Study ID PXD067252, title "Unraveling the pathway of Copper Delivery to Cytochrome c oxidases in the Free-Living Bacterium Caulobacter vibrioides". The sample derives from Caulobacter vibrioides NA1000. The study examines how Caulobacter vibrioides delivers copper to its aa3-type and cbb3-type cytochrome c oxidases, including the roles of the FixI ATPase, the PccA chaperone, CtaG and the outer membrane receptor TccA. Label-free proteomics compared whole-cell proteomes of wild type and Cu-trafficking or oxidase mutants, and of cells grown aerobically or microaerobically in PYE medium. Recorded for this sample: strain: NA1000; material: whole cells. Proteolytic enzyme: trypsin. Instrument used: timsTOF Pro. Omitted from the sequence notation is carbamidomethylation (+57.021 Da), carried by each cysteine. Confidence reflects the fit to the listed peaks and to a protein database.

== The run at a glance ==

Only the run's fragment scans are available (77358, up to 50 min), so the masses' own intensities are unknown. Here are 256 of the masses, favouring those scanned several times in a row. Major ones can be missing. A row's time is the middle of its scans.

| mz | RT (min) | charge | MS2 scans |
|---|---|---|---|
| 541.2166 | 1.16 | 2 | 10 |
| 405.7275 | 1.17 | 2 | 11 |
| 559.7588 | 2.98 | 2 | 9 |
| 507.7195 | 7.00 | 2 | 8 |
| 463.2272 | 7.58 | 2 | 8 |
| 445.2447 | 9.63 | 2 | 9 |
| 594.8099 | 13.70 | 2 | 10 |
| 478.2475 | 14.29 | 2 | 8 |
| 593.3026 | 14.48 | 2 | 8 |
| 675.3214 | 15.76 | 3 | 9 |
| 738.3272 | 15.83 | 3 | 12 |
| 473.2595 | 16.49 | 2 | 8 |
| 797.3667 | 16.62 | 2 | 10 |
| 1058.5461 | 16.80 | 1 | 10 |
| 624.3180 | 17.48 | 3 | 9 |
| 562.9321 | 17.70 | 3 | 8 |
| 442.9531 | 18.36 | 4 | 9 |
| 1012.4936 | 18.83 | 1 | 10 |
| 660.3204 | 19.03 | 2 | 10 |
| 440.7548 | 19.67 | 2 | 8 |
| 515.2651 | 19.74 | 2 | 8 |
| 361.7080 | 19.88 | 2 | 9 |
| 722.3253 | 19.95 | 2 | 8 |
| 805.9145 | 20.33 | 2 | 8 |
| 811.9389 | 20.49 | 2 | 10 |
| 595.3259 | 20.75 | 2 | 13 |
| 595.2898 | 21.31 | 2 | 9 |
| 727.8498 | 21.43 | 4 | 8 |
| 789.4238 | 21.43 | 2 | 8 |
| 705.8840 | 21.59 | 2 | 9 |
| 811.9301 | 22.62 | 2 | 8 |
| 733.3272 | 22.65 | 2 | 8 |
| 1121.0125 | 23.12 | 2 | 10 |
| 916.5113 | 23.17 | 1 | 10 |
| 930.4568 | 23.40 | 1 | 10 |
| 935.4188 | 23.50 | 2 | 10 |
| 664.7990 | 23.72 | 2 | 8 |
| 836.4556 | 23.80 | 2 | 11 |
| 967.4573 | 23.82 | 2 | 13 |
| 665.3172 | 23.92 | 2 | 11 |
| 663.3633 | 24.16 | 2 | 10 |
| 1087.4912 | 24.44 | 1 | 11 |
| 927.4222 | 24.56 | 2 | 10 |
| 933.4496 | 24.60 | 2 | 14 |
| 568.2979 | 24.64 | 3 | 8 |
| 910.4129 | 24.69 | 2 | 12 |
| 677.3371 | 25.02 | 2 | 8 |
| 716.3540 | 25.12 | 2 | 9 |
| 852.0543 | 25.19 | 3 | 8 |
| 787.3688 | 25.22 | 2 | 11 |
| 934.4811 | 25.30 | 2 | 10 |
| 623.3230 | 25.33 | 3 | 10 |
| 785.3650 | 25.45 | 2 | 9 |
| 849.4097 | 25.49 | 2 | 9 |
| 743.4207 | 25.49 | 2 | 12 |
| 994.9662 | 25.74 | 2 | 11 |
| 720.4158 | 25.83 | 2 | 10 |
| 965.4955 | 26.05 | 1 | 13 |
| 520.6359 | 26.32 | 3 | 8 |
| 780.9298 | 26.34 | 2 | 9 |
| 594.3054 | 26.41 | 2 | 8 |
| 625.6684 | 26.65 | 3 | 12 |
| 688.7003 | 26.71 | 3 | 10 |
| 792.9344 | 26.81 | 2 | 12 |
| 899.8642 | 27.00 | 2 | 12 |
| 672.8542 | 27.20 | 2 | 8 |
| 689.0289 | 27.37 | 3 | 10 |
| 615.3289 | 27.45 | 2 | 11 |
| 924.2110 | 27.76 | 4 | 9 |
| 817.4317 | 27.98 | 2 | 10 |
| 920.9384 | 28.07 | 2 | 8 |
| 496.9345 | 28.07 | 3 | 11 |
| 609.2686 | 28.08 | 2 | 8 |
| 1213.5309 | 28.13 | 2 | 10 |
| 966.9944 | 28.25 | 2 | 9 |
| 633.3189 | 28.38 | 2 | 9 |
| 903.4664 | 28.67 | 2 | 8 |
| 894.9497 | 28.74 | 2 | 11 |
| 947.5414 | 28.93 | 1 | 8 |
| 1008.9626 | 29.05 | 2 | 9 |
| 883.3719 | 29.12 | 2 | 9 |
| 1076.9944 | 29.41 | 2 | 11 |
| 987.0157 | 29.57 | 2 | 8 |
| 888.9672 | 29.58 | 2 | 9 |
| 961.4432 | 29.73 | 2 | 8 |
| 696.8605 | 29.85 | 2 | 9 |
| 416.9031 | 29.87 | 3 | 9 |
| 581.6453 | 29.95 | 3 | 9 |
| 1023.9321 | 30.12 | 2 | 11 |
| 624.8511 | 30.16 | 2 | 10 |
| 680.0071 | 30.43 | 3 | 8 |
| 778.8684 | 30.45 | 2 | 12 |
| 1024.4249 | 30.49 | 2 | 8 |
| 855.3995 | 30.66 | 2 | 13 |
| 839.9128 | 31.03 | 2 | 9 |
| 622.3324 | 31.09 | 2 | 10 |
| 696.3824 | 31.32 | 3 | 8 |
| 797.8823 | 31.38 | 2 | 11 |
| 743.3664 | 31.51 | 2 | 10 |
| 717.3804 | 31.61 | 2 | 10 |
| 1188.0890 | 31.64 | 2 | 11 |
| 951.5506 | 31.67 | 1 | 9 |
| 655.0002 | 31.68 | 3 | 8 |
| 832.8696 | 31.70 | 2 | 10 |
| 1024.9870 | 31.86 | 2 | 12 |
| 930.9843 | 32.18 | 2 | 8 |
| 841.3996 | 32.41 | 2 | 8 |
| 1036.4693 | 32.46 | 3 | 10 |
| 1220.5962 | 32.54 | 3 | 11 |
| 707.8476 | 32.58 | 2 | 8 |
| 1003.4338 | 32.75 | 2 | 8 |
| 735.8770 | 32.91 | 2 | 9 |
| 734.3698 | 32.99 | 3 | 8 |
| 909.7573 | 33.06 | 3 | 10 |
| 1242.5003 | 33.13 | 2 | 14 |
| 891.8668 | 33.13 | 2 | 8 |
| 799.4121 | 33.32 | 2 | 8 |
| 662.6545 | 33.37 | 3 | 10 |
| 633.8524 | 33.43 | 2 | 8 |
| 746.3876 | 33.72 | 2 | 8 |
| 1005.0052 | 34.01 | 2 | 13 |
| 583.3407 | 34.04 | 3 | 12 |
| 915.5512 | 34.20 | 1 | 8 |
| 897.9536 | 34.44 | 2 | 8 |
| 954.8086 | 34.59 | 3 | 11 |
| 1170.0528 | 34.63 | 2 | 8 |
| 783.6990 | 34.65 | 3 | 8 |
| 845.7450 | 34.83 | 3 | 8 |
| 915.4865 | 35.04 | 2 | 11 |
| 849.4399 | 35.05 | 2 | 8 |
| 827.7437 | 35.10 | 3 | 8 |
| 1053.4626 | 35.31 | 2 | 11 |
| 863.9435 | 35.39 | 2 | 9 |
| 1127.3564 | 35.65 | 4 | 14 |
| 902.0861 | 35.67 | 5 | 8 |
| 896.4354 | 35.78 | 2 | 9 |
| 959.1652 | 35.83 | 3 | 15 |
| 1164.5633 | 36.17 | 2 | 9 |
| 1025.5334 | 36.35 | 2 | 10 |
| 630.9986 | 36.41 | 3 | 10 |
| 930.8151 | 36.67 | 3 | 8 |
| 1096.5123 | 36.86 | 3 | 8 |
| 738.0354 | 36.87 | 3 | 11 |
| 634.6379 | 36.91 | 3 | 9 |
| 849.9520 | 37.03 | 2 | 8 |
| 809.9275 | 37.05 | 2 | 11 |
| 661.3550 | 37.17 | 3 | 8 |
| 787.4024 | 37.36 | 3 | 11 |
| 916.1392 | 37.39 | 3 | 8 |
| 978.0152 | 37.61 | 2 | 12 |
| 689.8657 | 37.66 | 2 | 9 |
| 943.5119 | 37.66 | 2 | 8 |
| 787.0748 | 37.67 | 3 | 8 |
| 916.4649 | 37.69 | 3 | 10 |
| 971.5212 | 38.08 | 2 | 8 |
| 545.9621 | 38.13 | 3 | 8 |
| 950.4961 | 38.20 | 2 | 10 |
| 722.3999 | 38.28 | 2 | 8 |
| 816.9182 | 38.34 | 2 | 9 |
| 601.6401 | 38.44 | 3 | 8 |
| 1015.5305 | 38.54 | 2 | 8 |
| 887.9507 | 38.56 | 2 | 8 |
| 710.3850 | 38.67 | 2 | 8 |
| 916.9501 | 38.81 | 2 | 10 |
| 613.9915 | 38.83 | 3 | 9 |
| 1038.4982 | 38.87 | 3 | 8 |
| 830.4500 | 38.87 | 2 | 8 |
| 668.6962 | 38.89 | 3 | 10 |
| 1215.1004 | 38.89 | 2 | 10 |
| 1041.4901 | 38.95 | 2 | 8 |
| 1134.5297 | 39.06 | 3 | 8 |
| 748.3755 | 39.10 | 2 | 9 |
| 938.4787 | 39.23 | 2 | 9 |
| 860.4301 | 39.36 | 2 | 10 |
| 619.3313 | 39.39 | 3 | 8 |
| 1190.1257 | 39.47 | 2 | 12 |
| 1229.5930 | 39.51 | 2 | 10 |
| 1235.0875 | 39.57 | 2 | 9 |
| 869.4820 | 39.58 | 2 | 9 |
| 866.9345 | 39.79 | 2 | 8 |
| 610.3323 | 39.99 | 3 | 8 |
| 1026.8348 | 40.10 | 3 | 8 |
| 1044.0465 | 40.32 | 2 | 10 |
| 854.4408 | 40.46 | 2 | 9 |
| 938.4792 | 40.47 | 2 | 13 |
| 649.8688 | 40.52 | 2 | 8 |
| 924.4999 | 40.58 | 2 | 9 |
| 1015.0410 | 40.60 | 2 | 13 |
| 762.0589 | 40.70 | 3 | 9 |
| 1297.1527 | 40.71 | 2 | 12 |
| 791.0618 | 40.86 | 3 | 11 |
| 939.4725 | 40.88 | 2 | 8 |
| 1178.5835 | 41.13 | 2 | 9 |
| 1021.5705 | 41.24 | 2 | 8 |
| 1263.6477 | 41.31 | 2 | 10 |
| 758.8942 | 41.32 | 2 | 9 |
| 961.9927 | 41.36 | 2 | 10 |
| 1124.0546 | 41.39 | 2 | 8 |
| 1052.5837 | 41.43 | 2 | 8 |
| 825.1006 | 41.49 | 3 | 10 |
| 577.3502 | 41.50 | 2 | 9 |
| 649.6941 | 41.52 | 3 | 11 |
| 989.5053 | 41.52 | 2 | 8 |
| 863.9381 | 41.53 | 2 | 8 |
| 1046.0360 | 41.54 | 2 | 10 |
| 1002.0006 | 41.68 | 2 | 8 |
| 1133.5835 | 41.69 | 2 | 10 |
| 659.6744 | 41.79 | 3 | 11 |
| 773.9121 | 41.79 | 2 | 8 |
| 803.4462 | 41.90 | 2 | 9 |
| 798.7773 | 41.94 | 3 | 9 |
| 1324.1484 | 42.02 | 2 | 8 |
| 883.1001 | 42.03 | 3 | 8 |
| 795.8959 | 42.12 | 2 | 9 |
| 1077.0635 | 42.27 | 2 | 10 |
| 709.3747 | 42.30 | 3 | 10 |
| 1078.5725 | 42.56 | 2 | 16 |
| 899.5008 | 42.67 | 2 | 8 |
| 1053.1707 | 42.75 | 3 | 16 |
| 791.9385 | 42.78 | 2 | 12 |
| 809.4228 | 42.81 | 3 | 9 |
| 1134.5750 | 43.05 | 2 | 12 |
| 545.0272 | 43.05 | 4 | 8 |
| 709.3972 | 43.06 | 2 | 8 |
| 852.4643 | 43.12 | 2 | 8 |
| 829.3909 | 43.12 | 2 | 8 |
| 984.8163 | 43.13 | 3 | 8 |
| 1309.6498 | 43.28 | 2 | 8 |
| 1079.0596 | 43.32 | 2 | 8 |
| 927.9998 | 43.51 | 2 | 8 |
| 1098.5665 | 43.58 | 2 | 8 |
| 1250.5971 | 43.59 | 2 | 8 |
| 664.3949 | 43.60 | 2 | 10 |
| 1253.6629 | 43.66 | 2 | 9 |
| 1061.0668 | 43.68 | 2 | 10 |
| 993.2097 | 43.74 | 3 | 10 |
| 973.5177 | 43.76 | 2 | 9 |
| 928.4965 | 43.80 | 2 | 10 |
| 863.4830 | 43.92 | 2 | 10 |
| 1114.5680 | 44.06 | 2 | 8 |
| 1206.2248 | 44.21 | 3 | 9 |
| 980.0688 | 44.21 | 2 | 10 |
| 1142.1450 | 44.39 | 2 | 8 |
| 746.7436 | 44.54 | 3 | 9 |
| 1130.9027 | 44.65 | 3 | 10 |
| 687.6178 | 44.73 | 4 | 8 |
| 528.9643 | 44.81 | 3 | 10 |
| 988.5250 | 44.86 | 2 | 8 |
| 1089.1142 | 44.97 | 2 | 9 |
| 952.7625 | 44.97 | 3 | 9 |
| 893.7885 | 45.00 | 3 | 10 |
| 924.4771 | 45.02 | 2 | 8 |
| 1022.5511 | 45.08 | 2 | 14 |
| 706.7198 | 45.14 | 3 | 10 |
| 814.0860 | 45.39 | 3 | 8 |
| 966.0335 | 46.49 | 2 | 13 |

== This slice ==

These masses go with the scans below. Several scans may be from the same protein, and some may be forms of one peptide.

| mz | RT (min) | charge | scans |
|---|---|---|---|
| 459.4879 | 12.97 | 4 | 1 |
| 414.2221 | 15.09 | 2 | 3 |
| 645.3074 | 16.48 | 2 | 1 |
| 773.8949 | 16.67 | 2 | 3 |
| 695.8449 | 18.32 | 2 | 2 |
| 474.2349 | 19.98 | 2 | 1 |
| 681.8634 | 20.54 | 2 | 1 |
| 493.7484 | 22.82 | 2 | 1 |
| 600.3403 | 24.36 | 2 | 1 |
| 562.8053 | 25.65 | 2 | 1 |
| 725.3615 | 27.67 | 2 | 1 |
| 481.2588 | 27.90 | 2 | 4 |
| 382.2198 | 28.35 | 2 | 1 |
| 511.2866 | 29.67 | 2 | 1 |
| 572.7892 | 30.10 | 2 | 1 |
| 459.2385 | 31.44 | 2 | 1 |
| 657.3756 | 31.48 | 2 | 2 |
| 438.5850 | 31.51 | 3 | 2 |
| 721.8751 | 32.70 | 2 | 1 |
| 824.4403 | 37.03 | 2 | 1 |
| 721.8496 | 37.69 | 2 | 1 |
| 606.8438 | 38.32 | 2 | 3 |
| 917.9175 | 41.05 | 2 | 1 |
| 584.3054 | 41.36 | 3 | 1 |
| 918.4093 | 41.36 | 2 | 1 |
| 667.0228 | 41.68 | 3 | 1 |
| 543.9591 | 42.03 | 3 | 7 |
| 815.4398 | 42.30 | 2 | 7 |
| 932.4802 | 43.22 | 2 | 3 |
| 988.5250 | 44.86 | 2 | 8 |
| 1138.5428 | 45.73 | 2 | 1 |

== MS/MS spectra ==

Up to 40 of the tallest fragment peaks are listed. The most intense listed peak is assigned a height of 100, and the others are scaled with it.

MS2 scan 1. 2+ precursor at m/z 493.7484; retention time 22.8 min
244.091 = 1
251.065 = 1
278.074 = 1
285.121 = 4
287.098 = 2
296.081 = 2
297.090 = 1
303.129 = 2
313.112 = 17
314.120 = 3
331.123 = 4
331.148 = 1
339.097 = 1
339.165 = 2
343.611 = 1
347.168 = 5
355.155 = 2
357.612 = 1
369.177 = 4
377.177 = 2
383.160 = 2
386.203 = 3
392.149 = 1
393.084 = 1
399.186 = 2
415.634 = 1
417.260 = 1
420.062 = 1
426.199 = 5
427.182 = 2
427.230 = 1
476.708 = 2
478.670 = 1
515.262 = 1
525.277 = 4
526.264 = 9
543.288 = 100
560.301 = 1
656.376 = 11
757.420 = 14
Possible sequences: {"DNTLPVGDR": "very high, 99%"}
Assignments:
ion	m/z
y3+	347.168
y5+	543.288
y6+	656.376
y7+	757.420
b3+	331.123
y5-H2O+	525.277
y5-NH3+	526.264
y8-H2O++	427.230
b3-H2O+	313.112
b4-H2O+	426.199
b4-NH3+	427.182
a3+	303.129
int. PVGD	369.177

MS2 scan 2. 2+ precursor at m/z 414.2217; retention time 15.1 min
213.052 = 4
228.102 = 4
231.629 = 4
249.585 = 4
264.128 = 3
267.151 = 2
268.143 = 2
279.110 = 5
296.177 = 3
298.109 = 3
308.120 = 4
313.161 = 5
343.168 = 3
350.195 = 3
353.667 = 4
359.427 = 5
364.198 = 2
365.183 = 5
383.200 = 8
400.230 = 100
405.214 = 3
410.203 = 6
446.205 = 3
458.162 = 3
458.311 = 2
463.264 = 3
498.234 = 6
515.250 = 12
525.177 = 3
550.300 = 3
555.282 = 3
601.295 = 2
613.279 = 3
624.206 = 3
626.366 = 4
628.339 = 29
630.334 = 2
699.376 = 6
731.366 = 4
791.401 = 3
Possible sequences: {"QALDPQR": "very high, 99%"}
Assignments:
ion	m/z
y3+	400.230
y5+	628.339
y6+	699.376
y6++	350.195
y3-NH3+	383.200
y4-NH3+	498.234
b4-H2O+	410.203
precursor-H2O++	405.214

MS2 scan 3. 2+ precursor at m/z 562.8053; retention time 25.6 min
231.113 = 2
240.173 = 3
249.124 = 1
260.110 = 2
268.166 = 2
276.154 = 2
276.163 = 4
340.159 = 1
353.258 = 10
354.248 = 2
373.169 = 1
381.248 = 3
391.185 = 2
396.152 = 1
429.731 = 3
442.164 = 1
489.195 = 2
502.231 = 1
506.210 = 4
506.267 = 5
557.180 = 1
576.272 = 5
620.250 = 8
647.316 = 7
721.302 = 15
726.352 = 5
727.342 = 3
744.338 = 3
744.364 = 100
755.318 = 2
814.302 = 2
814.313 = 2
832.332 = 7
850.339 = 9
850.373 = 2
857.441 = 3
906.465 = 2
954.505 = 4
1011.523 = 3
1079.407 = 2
Possible sequences: {"IGPIPAGNETR": "very high, 99%"}
Assignments:
ion	m/z
y2+	276.163
y5+	576.272
y6+	647.316
y7+	744.364
y8+	857.441
y9+	954.505
y10+	1011.523
y10++	506.267
b3+	268.166
b4+	381.248
y4-NH3+	502.231
y7-H2O+	726.352
y7-NH3+	727.342
a3+	240.173
a4+	353.258
int. PAGN	340.159

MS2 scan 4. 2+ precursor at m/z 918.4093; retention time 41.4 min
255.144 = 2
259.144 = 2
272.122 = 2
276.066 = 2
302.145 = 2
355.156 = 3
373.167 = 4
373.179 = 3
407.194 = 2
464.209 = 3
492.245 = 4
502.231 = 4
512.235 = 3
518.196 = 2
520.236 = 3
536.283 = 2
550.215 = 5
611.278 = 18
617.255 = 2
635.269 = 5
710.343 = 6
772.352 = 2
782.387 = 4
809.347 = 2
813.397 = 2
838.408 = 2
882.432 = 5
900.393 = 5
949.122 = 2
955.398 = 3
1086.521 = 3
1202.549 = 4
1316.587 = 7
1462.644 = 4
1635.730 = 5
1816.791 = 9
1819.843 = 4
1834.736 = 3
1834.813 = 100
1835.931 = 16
Possible sequences: {"AEATFDN(+0.98)GFTAVFDSSR": "very high, 99%"}
Assignments:
ion	m/z
y4+	464.209
y5+	611.278
y6+	710.343
y8+	882.432
y10+	1086.521
y12+	1316.587
y15+	1635.730
b3+	272.122
b4+	373.167
b5+	520.236
b6+	635.269
y15-H2O++	809.347
b4-H2O+	355.156
b5-H2O+	502.231
b6-H2O+	617.255
a5+	492.245

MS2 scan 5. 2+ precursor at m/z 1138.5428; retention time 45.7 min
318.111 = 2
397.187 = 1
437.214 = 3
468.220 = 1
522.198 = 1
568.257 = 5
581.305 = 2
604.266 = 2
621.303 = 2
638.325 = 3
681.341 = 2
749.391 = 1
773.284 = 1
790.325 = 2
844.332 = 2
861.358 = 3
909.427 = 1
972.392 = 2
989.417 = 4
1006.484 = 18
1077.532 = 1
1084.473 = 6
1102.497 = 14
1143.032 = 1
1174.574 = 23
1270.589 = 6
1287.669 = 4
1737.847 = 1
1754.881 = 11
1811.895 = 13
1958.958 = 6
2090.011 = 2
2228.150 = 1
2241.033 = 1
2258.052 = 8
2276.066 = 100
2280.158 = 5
Possible sequences: {"GEMFGPGNAQLPAPPMLMFDR": "very high, 99%"}
Assignments:
ion	m/z
y3+	437.214
y4+	568.257
y5+	681.341
y7+	909.427
y8+	1006.484
y9+	1077.532
y10+	1174.574
y11+	1287.669
y16+	1754.881
y17+	1811.895
y18+	1958.958
y19+	2090.011
b3+	318.111
b5+	522.198
b8+	790.325
b9+	861.358
b10+	989.417
b11+	1102.497
b13+	1270.589
y16-NH3+	1737.847
b8-NH3+	773.284
b9-NH3+	844.332
b10-NH3+	972.392
b11-H2O+	1084.473
precursor+	2276.066
int. PGNAQ	468.220
int. PGNAQL	581.305

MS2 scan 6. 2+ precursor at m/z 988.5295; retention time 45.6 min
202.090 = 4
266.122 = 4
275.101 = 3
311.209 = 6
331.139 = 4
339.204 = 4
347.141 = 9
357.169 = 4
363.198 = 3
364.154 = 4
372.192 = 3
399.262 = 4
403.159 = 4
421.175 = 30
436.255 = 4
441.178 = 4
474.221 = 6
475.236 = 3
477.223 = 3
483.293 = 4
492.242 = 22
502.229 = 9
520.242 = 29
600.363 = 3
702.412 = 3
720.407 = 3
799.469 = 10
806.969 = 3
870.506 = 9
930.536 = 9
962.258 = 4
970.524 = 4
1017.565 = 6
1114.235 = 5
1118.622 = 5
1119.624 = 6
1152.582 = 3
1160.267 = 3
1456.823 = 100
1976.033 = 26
Possible sequences: {"EYAGVPAGLTFAPSLVIDR": "high, 90%"}
Assignments:
ion	m/z
y6+	702.412
y7+	799.469
y8+	870.506
y9+	1017.565
y10+	1118.622
y14+	1456.823
y16++	806.969
b3+	364.154
b4+	421.175
b5+	520.242
y14-NH3++	720.407
b2-H2O+	275.101
b4-H2O+	403.159
b5-H2O+	502.229
int. PAGL	339.204
y10+ iso1	1119.624

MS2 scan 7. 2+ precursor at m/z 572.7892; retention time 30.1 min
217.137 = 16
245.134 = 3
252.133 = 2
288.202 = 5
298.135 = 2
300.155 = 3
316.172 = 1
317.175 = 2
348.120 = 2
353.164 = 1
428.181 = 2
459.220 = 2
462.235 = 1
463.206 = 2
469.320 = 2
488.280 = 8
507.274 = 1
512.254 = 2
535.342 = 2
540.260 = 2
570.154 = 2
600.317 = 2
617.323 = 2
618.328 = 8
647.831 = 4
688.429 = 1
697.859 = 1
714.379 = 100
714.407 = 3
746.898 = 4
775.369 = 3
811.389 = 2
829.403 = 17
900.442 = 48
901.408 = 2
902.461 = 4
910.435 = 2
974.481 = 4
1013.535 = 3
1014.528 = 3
Possible sequences: {"MIADPEAEIR": "very high, 99%"}
Assignments:
ion	m/z
y2+	288.202
y4+	488.280
y5+	617.323
y6+	714.379
y7+	829.403
y8+	900.442
y9+	1013.535
y9++	507.274
b2+	245.134
b3+	316.172
y5-H2O++	300.155
y7-H2O+	811.389
a2+	217.137

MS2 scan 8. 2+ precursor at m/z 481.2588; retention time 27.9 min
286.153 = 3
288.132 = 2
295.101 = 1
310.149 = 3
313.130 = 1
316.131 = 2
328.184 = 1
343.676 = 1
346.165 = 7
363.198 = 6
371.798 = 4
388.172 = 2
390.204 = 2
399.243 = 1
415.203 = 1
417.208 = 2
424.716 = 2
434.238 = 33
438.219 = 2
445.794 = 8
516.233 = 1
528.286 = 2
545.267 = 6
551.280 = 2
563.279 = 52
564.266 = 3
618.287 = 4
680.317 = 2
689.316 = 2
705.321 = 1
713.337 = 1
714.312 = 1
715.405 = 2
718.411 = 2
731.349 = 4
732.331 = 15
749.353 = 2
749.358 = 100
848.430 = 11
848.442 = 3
Possible sequences: {"LVWEASTR": "very high, 99%"}
Assignments:
ion	m/z
y3+	363.198
y4+	434.238
y5+	563.279
y6+	749.358
y7+	848.430
y7++	424.716
b3+	399.243
b4+	528.286
y4-NH3+	417.208
y5-H2O+	545.267
y6-H2O+	731.349
y6-NH3+	732.331
int. WE-CO	288.132
int. WE	316.131

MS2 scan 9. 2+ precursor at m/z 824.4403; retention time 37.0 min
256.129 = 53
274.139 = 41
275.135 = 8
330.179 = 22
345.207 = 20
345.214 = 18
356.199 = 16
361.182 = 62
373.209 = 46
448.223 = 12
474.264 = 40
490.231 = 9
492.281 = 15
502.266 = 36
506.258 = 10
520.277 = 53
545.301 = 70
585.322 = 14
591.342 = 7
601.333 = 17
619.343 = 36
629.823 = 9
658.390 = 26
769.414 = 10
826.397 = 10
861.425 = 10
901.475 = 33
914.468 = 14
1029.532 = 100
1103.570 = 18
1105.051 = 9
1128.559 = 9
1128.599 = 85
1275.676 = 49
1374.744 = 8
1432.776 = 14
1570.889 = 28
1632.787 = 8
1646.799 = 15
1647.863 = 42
Possible sequences: {"TTAVFVQDQIAIGER": "very high, 99%"}
Assignments:
ion	m/z
y3+	361.182
y4+	474.264
y5+	545.301
y6+	658.390
y8+	901.475
y9+	1029.532
y10+	1128.599
y11+	1275.676
y12+	1374.744
b3+	274.139
b4+	373.209
b5+	520.277
b6+	619.343
b10+	1103.570
y7-NH3+	769.414
y9-H2O++	506.258
y11-NH3++	629.823
b3-H2O+	256.129
b5-H2O+	502.266
b6-H2O+	601.333
a4+	345.214
a5+	492.281
precursor+	1647.863
int. FVQD	490.231

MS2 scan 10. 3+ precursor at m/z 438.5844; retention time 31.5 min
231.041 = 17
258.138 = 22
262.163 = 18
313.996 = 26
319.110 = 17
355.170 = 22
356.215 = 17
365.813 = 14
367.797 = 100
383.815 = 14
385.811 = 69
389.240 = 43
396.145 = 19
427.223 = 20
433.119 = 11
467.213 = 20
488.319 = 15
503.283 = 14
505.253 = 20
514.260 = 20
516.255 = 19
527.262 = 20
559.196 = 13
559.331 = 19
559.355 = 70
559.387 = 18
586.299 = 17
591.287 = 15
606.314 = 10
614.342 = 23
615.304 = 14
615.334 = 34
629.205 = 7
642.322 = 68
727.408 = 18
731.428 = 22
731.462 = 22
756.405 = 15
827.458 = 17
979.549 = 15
Possible sequences: {"ERIDAGIAVIEK": "high, 90%"}
Assignments:
ion	m/z
y3+	389.240
y5+	559.355
b4+	514.260
b6+	642.322

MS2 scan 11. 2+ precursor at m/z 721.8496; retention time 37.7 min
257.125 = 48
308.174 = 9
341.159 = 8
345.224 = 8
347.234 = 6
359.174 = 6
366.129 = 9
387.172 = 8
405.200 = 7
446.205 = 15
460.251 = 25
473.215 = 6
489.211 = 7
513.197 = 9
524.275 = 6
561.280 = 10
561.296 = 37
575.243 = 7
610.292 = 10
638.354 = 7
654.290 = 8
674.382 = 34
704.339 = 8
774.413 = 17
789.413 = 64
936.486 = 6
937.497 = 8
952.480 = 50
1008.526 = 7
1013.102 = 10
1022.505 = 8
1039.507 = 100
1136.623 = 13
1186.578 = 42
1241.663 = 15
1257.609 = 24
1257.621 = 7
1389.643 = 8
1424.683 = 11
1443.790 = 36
Possible sequences: {"GQAFSYDLTDIGR": "very high, 99%"}
Assignments:
ion	m/z
y3+	345.224
y4+	460.251
y5+	561.296
y6+	674.382
y7+	789.413
y8+	952.480
y9+	1039.507
y10+	1186.578
y11+	1257.609
b3+	257.125
b6+	654.290
b4-NH3+	387.172
b5-H2O+	473.215
int. SYD	366.129
int. FSYD	513.197

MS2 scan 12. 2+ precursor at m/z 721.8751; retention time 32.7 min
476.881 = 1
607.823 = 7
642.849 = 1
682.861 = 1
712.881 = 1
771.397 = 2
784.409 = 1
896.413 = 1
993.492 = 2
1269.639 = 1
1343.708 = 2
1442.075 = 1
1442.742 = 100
Possible sequences: unidentified

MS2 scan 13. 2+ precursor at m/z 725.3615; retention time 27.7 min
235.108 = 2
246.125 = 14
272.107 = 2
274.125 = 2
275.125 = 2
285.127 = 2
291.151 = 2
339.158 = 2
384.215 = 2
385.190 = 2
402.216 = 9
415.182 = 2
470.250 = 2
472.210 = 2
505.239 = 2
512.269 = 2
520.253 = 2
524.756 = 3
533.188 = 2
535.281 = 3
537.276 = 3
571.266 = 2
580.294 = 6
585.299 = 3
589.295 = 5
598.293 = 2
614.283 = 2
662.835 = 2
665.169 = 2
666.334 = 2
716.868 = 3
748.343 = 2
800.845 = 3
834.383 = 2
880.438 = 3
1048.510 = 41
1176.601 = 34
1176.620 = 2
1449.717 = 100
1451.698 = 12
Possible sequences: {"CLKPADVEQFSR": "high, 90%"}
Assignments:
ion	m/z
y4+	537.276
y5+	666.334
y9+	1048.510
y9++	524.756
y10+	1176.601
b2+	274.125
b3+	402.216
y4-NH3+	520.253
y10-NH3++	580.294
b3-NH3+	385.190
a2+	246.125
precursor+	1449.717
int. FS	235.108
int. ADVE	415.182

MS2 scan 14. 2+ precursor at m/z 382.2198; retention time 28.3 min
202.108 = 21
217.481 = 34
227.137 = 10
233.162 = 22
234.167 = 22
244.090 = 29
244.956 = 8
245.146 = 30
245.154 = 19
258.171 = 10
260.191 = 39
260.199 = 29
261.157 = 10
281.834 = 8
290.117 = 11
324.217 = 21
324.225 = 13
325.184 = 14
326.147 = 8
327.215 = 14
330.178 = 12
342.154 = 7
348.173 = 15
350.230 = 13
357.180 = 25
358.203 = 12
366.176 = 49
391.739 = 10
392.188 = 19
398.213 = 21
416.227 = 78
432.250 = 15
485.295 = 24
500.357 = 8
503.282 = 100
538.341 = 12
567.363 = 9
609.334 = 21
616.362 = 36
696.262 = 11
Possible sequences: {"FLAGDLK": "high, 95%"}
Assignments:
ion	m/z
y2+	260.199
y4+	432.250
y5+	503.282
y6+	616.362
b2+	261.157
y3-NH3+	358.203
a2+	233.162
int. AGD	244.090

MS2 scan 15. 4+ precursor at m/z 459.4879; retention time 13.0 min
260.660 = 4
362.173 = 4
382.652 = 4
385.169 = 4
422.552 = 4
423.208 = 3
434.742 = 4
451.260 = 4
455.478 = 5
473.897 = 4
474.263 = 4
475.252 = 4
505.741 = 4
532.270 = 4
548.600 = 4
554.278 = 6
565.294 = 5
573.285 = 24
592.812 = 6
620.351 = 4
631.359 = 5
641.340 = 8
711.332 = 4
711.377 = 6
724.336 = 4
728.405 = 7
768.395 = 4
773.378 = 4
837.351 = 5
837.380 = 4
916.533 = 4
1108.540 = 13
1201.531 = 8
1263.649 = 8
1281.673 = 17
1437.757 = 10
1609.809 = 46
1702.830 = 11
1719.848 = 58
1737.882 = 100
Possible sequences: {"PQGDRPQGDRPQQTVR": "high, 85%"}
Assignments:
ion	m/z
y5+	631.359
y6+	728.405
y10++	592.812
y11+	1281.673
y11++	641.340
y12+	1437.757
y14+	1609.809
y15+	1737.882
b5+	554.278
y6-NH3+	711.377
y11-H2O+	1263.649
y13-NH3++	768.395
y15-H2O+	1719.848

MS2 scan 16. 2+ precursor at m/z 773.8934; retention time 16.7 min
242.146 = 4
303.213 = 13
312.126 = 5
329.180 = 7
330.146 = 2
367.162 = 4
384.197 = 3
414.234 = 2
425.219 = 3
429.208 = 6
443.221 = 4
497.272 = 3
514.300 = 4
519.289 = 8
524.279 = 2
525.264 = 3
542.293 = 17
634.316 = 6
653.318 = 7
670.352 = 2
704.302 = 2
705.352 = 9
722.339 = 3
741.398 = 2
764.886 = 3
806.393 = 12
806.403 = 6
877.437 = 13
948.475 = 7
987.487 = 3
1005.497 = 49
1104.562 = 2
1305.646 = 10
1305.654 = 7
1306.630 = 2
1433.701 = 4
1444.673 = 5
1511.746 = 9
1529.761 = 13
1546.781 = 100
Possible sequences: {"IQSNVGAATADTDKR": "very high, 99%"}
Assignments:
ion	m/z
y2+	303.213
y4+	519.289
y5+	634.316
y6+	705.352
y7+	806.403
y8+	877.437
y9+	948.475
y10+	1005.497
y11+	1104.562
y13+	1305.646
y13++	653.318
y14+	1433.701
b2+	242.146
b3+	329.180
b4+	443.221
b5+	542.293
b7+	670.352
b8+	741.398
y10-H2O+	987.487
b4-H2O+	425.219
b5-H2O+	524.279
b5-NH3+	525.264
a5+	514.300
precursor-H2O++	764.886
precursor+	1546.781
int. QSNV	429.208

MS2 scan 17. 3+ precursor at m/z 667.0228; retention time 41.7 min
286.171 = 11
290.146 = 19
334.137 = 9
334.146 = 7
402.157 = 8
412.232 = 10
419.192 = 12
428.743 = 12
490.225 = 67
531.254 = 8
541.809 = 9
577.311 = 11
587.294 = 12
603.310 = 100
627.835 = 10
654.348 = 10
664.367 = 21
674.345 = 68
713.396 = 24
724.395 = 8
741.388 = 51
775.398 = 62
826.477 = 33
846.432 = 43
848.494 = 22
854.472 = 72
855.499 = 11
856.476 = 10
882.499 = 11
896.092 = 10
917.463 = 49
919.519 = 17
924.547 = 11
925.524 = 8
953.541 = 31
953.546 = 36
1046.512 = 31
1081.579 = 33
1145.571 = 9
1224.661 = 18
Possible sequences: {"ASTRDPLLVEAATALAEDR": "very high, 99%"}
Assignments:
ion	m/z
y2+	290.146
y3+	419.192
y4+	490.225
y5+	603.310
y6+	674.345
y7+	775.398
y8+	846.432
y9+	917.463
y10+	1046.512
y11+	1145.571
b5+	531.254
b7+	741.388
b8+	854.472
b9+	953.541
b11++	577.311
b12+	1224.661
y3-NH3+	402.157
b13-H2O++	654.348
a7+	713.396
a8+	826.477

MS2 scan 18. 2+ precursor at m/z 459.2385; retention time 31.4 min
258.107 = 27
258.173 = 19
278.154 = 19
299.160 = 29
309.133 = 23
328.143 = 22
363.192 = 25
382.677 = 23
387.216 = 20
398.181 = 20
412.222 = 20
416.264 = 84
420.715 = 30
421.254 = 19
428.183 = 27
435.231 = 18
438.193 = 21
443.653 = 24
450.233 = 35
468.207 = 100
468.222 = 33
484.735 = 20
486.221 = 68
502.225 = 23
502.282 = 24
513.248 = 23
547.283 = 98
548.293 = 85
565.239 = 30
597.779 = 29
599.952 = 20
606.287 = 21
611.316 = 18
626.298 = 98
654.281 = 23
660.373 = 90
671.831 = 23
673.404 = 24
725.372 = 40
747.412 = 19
Possible sequences: {"ST(-18.01)SLDWVK": "low, 50%", "S(-18.01)TSLDWVK": "low, 40%"}
The site of the modification is ambiguous.
Assignments under the best match:
ion	m/z
y4+	547.283
y5+	660.373
y6+	747.412
b3+	258.107
b5+	486.221
b5-H2O+	468.207
b6-H2O+	654.281
precursor-H2O++	450.233

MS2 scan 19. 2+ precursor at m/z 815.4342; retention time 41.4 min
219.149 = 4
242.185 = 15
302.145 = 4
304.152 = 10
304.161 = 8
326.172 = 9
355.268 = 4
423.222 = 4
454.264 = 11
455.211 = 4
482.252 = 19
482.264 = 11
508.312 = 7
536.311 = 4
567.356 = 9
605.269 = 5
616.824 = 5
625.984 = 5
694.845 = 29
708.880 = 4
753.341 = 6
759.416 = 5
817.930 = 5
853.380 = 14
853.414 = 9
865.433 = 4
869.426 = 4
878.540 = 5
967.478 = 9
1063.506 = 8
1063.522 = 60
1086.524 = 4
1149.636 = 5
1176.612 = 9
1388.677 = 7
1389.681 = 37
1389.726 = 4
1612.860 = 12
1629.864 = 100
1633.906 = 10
Possible sequences: {"LKPDLPITFWDER": "very high, 99%"}
Assignments:
ion	m/z
y2+	304.161
y4+	605.269
y6+	853.380
y8+	1063.522
y9+	1176.612
y11+	1388.677
y11++	694.845
b2+	242.185
b4+	454.264
b5+	567.356
b8+	878.540
precursor+	1629.864
int. PDL	326.172
int. PDLP	423.222

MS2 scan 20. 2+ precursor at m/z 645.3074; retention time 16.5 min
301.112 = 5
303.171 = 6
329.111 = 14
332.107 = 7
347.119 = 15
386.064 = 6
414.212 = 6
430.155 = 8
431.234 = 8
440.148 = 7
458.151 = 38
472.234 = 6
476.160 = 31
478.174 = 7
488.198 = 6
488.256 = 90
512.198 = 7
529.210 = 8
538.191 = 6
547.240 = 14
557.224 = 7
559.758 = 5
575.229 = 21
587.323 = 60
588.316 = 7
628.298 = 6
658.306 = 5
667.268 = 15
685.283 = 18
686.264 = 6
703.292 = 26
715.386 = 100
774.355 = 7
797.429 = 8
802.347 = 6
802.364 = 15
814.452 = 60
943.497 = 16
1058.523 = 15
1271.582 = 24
Possible sequences: unknown

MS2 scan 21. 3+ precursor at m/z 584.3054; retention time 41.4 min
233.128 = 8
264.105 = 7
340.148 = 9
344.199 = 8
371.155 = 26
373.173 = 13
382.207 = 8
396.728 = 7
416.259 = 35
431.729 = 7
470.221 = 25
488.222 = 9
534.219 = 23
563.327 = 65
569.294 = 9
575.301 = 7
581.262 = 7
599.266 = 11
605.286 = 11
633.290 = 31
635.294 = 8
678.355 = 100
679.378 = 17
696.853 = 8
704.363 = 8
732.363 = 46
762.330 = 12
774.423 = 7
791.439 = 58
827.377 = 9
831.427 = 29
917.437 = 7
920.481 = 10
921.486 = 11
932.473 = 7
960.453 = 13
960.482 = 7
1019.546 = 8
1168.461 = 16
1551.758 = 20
Possible sequences: {"VVYPSGEVEIDFLQR": "high, 90%"}
Assignments:
ion	m/z
y3+	416.259
y4+	563.327
y5+	678.355
y6+	791.439
y7+	920.481
y8+	1019.546
b7+	732.363
b8+	831.427
b9+	960.453
y6-NH3+	774.423
b3-H2O+	344.199
a7+	704.363
a9+	932.473
int. PSGE	371.155
int. SGEV	373.173
int. PSGEV	470.221
int. PSGEVE	599.266
y7+ iso1	921.486

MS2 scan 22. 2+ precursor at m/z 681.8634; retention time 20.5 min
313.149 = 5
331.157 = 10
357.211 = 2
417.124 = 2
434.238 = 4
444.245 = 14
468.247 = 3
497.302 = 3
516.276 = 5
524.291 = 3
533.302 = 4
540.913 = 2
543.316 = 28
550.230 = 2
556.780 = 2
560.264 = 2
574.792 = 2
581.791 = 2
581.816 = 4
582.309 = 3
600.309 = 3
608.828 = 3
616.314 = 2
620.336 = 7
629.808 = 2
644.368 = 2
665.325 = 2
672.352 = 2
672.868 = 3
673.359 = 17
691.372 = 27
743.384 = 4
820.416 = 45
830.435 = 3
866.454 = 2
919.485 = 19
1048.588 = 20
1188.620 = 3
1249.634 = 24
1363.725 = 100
Possible sequences: {"ISDKVEASVTASR": "very high, 99%"}
Assignments:
ion	m/z
y4+	434.238
y5+	533.302
y6+	620.336
y7+	691.372
y8+	820.416
y9+	919.485
y10++	524.291
y11++	581.816
y12+	1249.634
b4+	444.245
b5+	543.316
b6+	672.352
b7+	743.384
b8+	830.435
b12+	1188.620
y5-NH3+	516.276
y12-H2O++	616.314
precursor-H2O++	672.868
precursor-NH3++	673.359
int. KVE	357.211

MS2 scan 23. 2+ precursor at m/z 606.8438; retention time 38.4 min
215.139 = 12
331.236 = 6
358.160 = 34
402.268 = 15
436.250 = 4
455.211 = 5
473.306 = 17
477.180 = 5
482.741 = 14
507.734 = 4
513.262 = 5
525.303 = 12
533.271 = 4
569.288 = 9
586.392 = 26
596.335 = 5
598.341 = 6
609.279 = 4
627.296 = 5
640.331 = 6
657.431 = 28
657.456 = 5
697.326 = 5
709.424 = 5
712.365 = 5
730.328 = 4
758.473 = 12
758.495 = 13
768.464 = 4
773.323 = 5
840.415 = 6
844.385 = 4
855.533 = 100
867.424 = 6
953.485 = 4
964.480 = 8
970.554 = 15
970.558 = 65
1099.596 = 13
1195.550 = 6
Possible sequences: {"IEDPTALAAALK": "very high, 99%"}
Assignments:
ion	m/z
y3+	331.236
y4+	402.268
y5+	473.306
y6+	586.392
y7+	657.431
y8+	758.473
y9+	855.533
y10+	970.558
y11+	1099.596
b3+	358.160
b4+	455.211
b6+	627.296
b10+	953.485
b6-H2O+	609.279
a2+	215.139
precursor-NH3++	598.341
int. PTALAA	525.303

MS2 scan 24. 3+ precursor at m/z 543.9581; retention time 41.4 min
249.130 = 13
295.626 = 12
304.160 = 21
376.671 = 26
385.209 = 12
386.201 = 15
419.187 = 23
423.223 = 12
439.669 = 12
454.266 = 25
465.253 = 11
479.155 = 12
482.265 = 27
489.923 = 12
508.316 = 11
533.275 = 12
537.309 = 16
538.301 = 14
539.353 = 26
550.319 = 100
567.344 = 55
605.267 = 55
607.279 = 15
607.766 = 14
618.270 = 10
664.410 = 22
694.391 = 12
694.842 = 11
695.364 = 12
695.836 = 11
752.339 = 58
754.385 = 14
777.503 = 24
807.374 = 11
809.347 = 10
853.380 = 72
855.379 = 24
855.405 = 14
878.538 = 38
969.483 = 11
Same neutral mass as scan 19, at another charge and at about the same time. The peaks in common include scan 19's b4+, b5+, b8+, y2+, y4+, y6+ and y11++.
Possible sequences: {"LKPDLPITFWDER": "very high, 99%"}
Assignments:
ion	m/z
y2+	304.160
y3+	419.187
y4+	605.267
y5+	752.339
y5++	376.671
y6+	853.380
y11++	694.842
b4+	454.266
b5+	567.344
b6+	664.410
b8+	878.538
b5-NH3+	550.319
a5+	539.353
int. PDLP	423.223

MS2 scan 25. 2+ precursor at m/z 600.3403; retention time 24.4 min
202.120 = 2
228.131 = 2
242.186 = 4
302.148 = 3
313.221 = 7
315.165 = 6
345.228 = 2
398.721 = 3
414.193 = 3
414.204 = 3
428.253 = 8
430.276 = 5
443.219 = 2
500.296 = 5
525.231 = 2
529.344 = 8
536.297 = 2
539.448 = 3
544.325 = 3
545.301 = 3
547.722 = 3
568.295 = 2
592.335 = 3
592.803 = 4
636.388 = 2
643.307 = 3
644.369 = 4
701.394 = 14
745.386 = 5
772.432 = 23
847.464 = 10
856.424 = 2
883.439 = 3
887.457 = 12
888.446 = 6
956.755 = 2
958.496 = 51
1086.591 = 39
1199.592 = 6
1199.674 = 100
Possible sequences: {"LKADAGDVAAIR": "very high, 99%"}
Assignments:
ion	m/z
y4+	430.276
y5+	529.344
y6+	644.369
y7+	701.394
y8+	772.432
y9+	887.457
y10+	958.496
y11+	1086.591
b2+	242.186
b3+	313.221
b4+	428.253
precursor+	1199.674
int. KAD	315.165

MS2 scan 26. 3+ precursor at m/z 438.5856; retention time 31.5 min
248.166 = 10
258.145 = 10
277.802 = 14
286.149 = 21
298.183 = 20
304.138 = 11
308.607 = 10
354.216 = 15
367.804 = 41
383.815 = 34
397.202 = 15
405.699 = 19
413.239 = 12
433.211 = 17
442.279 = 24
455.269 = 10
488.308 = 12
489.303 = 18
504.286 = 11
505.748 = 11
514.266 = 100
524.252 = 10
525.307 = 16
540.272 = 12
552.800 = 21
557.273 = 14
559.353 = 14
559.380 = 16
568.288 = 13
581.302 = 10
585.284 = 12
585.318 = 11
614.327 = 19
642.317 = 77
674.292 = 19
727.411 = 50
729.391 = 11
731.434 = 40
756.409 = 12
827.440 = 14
Same precursor as scan 10 and at about the same time. The peaks in common include that scan's b4+, b6+ and y5+.
Possible sequences: {"ERIDAGIAVIEK": "high, 90%"}
Assignments:
ion	m/z
y4+	488.308
y5+	559.353
b2+	286.149
b4+	514.266
b6+	642.317
y2-H2O+	258.145
a6+	614.327
int. AVIE	413.239

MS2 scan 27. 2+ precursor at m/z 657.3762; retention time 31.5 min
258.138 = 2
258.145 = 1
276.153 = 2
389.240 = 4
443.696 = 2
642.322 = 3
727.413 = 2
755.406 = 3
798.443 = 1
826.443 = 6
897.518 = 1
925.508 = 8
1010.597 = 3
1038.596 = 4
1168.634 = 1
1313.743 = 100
Possible sequences: {"ERIDAGIAVIEK": "high, 90%"}
Assignments:
ion	m/z
y2+	276.153
y3+	389.240
b6+	642.322
b7+	755.406
b8+	826.443
b9+	925.508
b10+	1038.596
y2-H2O+	258.145
y10-H2O+	1010.597
a7+	727.413
a8+	798.443
a9+	897.518
precursor+	1313.743

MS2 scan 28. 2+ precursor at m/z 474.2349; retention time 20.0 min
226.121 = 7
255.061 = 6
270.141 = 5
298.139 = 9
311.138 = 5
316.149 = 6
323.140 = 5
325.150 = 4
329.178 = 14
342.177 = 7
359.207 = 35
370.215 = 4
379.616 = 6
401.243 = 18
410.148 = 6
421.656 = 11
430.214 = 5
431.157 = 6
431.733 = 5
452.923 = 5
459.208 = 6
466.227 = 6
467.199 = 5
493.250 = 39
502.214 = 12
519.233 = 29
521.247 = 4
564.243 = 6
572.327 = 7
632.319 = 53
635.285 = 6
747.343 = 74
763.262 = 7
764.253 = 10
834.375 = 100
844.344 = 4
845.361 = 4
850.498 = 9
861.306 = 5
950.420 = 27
Possible sequences: {"ISDLCPSR": "very high, 99%"}
Assignments:
ion	m/z
y3+	359.207
y4+	519.233
y5+	632.319
y6+	747.343
y7+	834.375
b3+	316.149
y3-NH3+	342.177
b3-H2O+	298.139

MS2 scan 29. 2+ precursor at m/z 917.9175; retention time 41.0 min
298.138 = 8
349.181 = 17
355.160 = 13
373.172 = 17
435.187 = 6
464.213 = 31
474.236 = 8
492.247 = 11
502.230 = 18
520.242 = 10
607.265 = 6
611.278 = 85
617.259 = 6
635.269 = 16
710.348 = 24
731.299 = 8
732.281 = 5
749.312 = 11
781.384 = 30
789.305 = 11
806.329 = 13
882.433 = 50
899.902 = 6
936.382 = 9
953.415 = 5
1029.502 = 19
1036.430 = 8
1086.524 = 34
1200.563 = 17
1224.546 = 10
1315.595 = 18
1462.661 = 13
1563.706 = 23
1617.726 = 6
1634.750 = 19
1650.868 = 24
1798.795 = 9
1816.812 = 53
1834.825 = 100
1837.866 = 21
Compared with scan 4, this peptide measures about 0.98 Da lighter. Recurring here: that scan's b4+, b5+, b6+, y4+, y5+, y6+, y8+ and y10+. Moved by the same mass: that scan's y12+ to 1315.595, y15+ to 1634.750.
Possible sequences: {"AEATFDNGFTAVFDSSR": "very high, 99%"}
Assignments:
ion	m/z
y3+	349.181
y4+	464.213
y5+	611.278
y6+	710.348
y7+	781.384
y8+	882.433
y9+	1029.502
y10+	1086.524
y11+	1200.563
y12+	1315.595
y13+	1462.661
y14+	1563.706
y15+	1634.750
b4+	373.172
b5+	520.242
b6+	635.269
b7+	749.312
b8+	806.329
b12+	1224.546
y15-NH3+	1617.726
b4-H2O+	355.160
b5-H2O+	502.230
b6-H2O+	617.259
b7-H2O+	731.299
b7-NH3+	732.281
b8-NH3+	789.305
b9-NH3+	936.382
b10-H2O+	1036.430
a5+	492.247
precursor+	1834.825
int. ATFD	435.187

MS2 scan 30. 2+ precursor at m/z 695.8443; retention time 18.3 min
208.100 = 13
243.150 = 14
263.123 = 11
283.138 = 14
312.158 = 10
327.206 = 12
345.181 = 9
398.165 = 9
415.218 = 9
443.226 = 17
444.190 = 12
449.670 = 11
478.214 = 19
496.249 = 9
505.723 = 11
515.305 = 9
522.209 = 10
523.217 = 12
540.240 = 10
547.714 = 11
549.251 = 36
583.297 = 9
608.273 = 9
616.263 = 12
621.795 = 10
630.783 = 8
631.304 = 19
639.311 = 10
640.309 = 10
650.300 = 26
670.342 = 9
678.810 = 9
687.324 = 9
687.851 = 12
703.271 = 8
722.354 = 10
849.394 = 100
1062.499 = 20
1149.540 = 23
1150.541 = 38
Against scan 16, this peptide measures about 156.10 Da lighter. The peaks in common include that scan's b4+ and b7+. Shifted by that mass: scan 16's y5+ to 478.214 (y4+ here), y6+ to 549.251 (y5+ here), y7+ to 650.300 (y6+ here), y10+ to 849.394 (y9+ here), y13+ to 1149.540 (y12+ here).
Possible sequences: {"IQSNVGAATADTDK": "very high, 99%"}
Assignments:
ion	m/z
y4+	478.214
y5+	549.251
y6+	650.300
y9+	849.394
y11+	1062.499
y12+	1149.540
y13++	639.311
b4+	443.226
b7+	670.342
y3-H2O+	345.181
y13-NH3++	630.783
b3-NH3+	312.158
precursor-NH3++	687.324

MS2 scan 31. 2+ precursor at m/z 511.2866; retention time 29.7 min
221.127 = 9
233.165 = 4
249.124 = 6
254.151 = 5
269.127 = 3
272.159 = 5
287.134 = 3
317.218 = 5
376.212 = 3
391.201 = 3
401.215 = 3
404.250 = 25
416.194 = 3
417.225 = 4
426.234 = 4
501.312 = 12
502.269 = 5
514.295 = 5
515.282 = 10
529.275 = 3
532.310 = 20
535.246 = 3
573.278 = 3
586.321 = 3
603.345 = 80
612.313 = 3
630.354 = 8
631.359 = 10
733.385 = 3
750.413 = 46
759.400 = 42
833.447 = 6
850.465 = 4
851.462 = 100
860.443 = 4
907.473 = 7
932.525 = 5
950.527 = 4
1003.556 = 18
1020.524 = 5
Possible sequences: {"AVTFAQSLGK": "very high, 99%"}
Assignments:
ion	m/z
y3+	317.218
y4+	404.250
y5+	532.310
y6+	603.345
y7+	750.413
y8+	851.462
y8++	426.234
y9+	950.527
b3+	272.159
y5-H2O+	514.295
y5-NH3+	515.282
y6-NH3+	586.321
y7-NH3+	733.385
y8-H2O+	833.447
y8-H2O++	417.225
y9-H2O+	932.525
b3-H2O+	254.151
b4-H2O+	401.215
int. TF-CO	221.127
int. TF	249.124
int. AQS	287.134

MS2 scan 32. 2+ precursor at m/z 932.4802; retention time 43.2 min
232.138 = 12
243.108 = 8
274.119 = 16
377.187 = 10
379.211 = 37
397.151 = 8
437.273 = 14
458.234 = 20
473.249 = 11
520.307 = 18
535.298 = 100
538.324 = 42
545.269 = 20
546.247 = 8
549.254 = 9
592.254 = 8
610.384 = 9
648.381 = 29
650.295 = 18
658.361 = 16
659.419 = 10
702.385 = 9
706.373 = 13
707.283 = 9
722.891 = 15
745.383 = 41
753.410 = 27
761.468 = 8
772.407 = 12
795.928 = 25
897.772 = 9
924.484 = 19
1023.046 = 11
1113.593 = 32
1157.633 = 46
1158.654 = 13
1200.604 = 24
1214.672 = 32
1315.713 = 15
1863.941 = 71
Possible sequences: {"AAMFQTGPGNGALIGVFGR": "very high, 99%"}
Assignments:
ion	m/z
y2+	232.138
y3+	379.211
y5+	535.298
y6+	648.381
y7+	761.468
y12+	1157.633
y13+	1214.672
y14+	1315.713
y14++	658.361
y16++	795.928
b3+	274.119
b5+	549.254
b6+	650.295
int. NGA	243.108

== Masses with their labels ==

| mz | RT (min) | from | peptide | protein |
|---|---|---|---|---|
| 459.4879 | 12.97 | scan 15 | PQGDRPQGDRPQQTVR | - |
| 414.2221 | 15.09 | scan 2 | QALDPQR | Integral membrane protein (A0A0H3C5M9) |
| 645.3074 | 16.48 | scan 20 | unknown | - |
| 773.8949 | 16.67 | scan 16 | IQSNVGAATADTDKR | Ferrichrome-iron receptor (A0A0H3C999) |
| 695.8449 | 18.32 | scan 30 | IQSNVGAATADTDK | Ferrichrome-iron receptor (A0A0H3C999) |
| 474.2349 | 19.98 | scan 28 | ISDLCPSR | nth |
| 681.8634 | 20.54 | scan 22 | ISDKVEASVTASR | Ferrichrome-iron receptor (A0A0H3C999) |
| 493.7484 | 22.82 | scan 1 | DNTLPVGDR | Ferrichrome-iron receptor (A0A0H3C999) |
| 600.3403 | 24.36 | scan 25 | LKADAGDVAAIR | Tetratricopeptide repeat family protein (A0A0H3CBU7) |
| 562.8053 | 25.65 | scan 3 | IGPIPAGNETR | DUF3617 domain-containing protein (A0A0H3C5D3) |
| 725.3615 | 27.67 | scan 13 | CLKPADVEQFSR | DUF3617 domain-containing protein (A0A0H3C5D3) |
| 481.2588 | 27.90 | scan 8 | LVWEASTR | rpiA |
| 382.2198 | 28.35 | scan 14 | FLAGDLK | Ferrichrome-iron receptor (A0A0H3C999) |
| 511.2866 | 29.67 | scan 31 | AVTFAQSLGK | 3-hydroxybutyryl-CoA dehydrogenase (A0A0H3C7Q1) |
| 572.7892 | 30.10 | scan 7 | MIADPEAEIR | Tetratricopeptide repeat family protein (A0A0H3CBU7) |
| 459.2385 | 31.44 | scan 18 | ST(-18.01)SLDWVK (site uncertain) | MviM-like NAD-dependent oxidoreductase (A0A0H3CB32) |
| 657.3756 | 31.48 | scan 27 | ERIDAGIAVIEK | 3-hydroxybutyryl-CoA dehydrogenase (A0A0H3C7Q1) |
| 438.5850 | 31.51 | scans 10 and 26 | ERIDAGIAVIEK | 3-hydroxybutyryl-CoA dehydrogenase (A0A0H3C7Q1) |
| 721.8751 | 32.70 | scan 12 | unknown | - |
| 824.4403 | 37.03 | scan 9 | TTAVFVQDQIAIGER | Ferrichrome-iron receptor (A0A0H3C999) |
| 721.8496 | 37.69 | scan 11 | GQAFSYDLTDIGR | Tetratricopeptide repeat family protein (A0A0H3CBU7) |
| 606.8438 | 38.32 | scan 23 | IEDPTALAAALK | rpiA |
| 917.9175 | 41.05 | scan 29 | AEATFDNGFTAVFDSSR | MviM-like NAD-dependent oxidoreductase (A0A0H3CB32) |
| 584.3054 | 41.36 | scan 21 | VVYPSGEVEIDFLQR | MviM-like NAD-dependent oxidoreductase (A0A0H3CB32) |
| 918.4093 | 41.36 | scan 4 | AEATFDN(+0.98)GFTAVFDSSR | MviM-like NAD-dependent oxidoreductase (A0A0H3CB32) |
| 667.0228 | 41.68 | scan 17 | ASTRDPLLVEAATALAEDR | Tetratricopeptide repeat family protein (A0A0H3CBU7) |
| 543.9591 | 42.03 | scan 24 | LKPDLPITFWDER | CCNA_02521 |
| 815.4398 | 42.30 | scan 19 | LKPDLPITFWDER | CCNA_02521 |
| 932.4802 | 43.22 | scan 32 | AAMFQTGPGNGALIGVFGR | Vacuolar membrane protease (A0A0H3CEY6) |
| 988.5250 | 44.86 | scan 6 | EYAGVPAGLTFAPSLVIDR | Ferrichrome-iron receptor (A0A0H3C999) |
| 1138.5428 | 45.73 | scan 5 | GEMFGPGNAQLPAPPMLMFDR | fabA |

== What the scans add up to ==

- Scans 1, 6, 9, 14, 16, 22 and 30: 7 peptides of Ferrichrome-iron receptor (CCNA_01856, A0A0H3C999). These scans cover residues 291-309, 336-348, 453-467, 481-495, 618-626 and 643-649 of its 732 residues.
- Scans 3 and 13: 2 peptides of DUF3617 domain-containing protein (CCNA_00698, A0A0H3C5D3). These scans cover residues 60-82 of its 165 residues.
- Scans 4, 18, 21 and 29: 3 peptides of MviM-like NAD-dependent oxidoreductase (CCNA_02094, A0A0H3CB32). These scans cover residues 191-215 and 226-240 of its 305 residues.
- Scans 7, 11, 17 and 25: 4 peptides of Tetratricopeptide repeat family protein (CCNA_03228, A0A0H3CBU7). These scans cover residues 142-160, 172-183, 553-565 and 593-602 of its 673 residues.
- Scans 8 and 23: 2 peptides of Ribose-5-phosphate isomerase A (rpiA, B8GYT0). These scans cover residues 105-112 and 185-196 of its 227 residues.
- Scans 10, 26, 27 and 31: 2 peptides of 3-hydroxybutyryl-CoA dehydrogenase (CCNA_00752, A0A0H3C7Q1). These scans cover residues 38-49 and 168-177 of its 292 residues.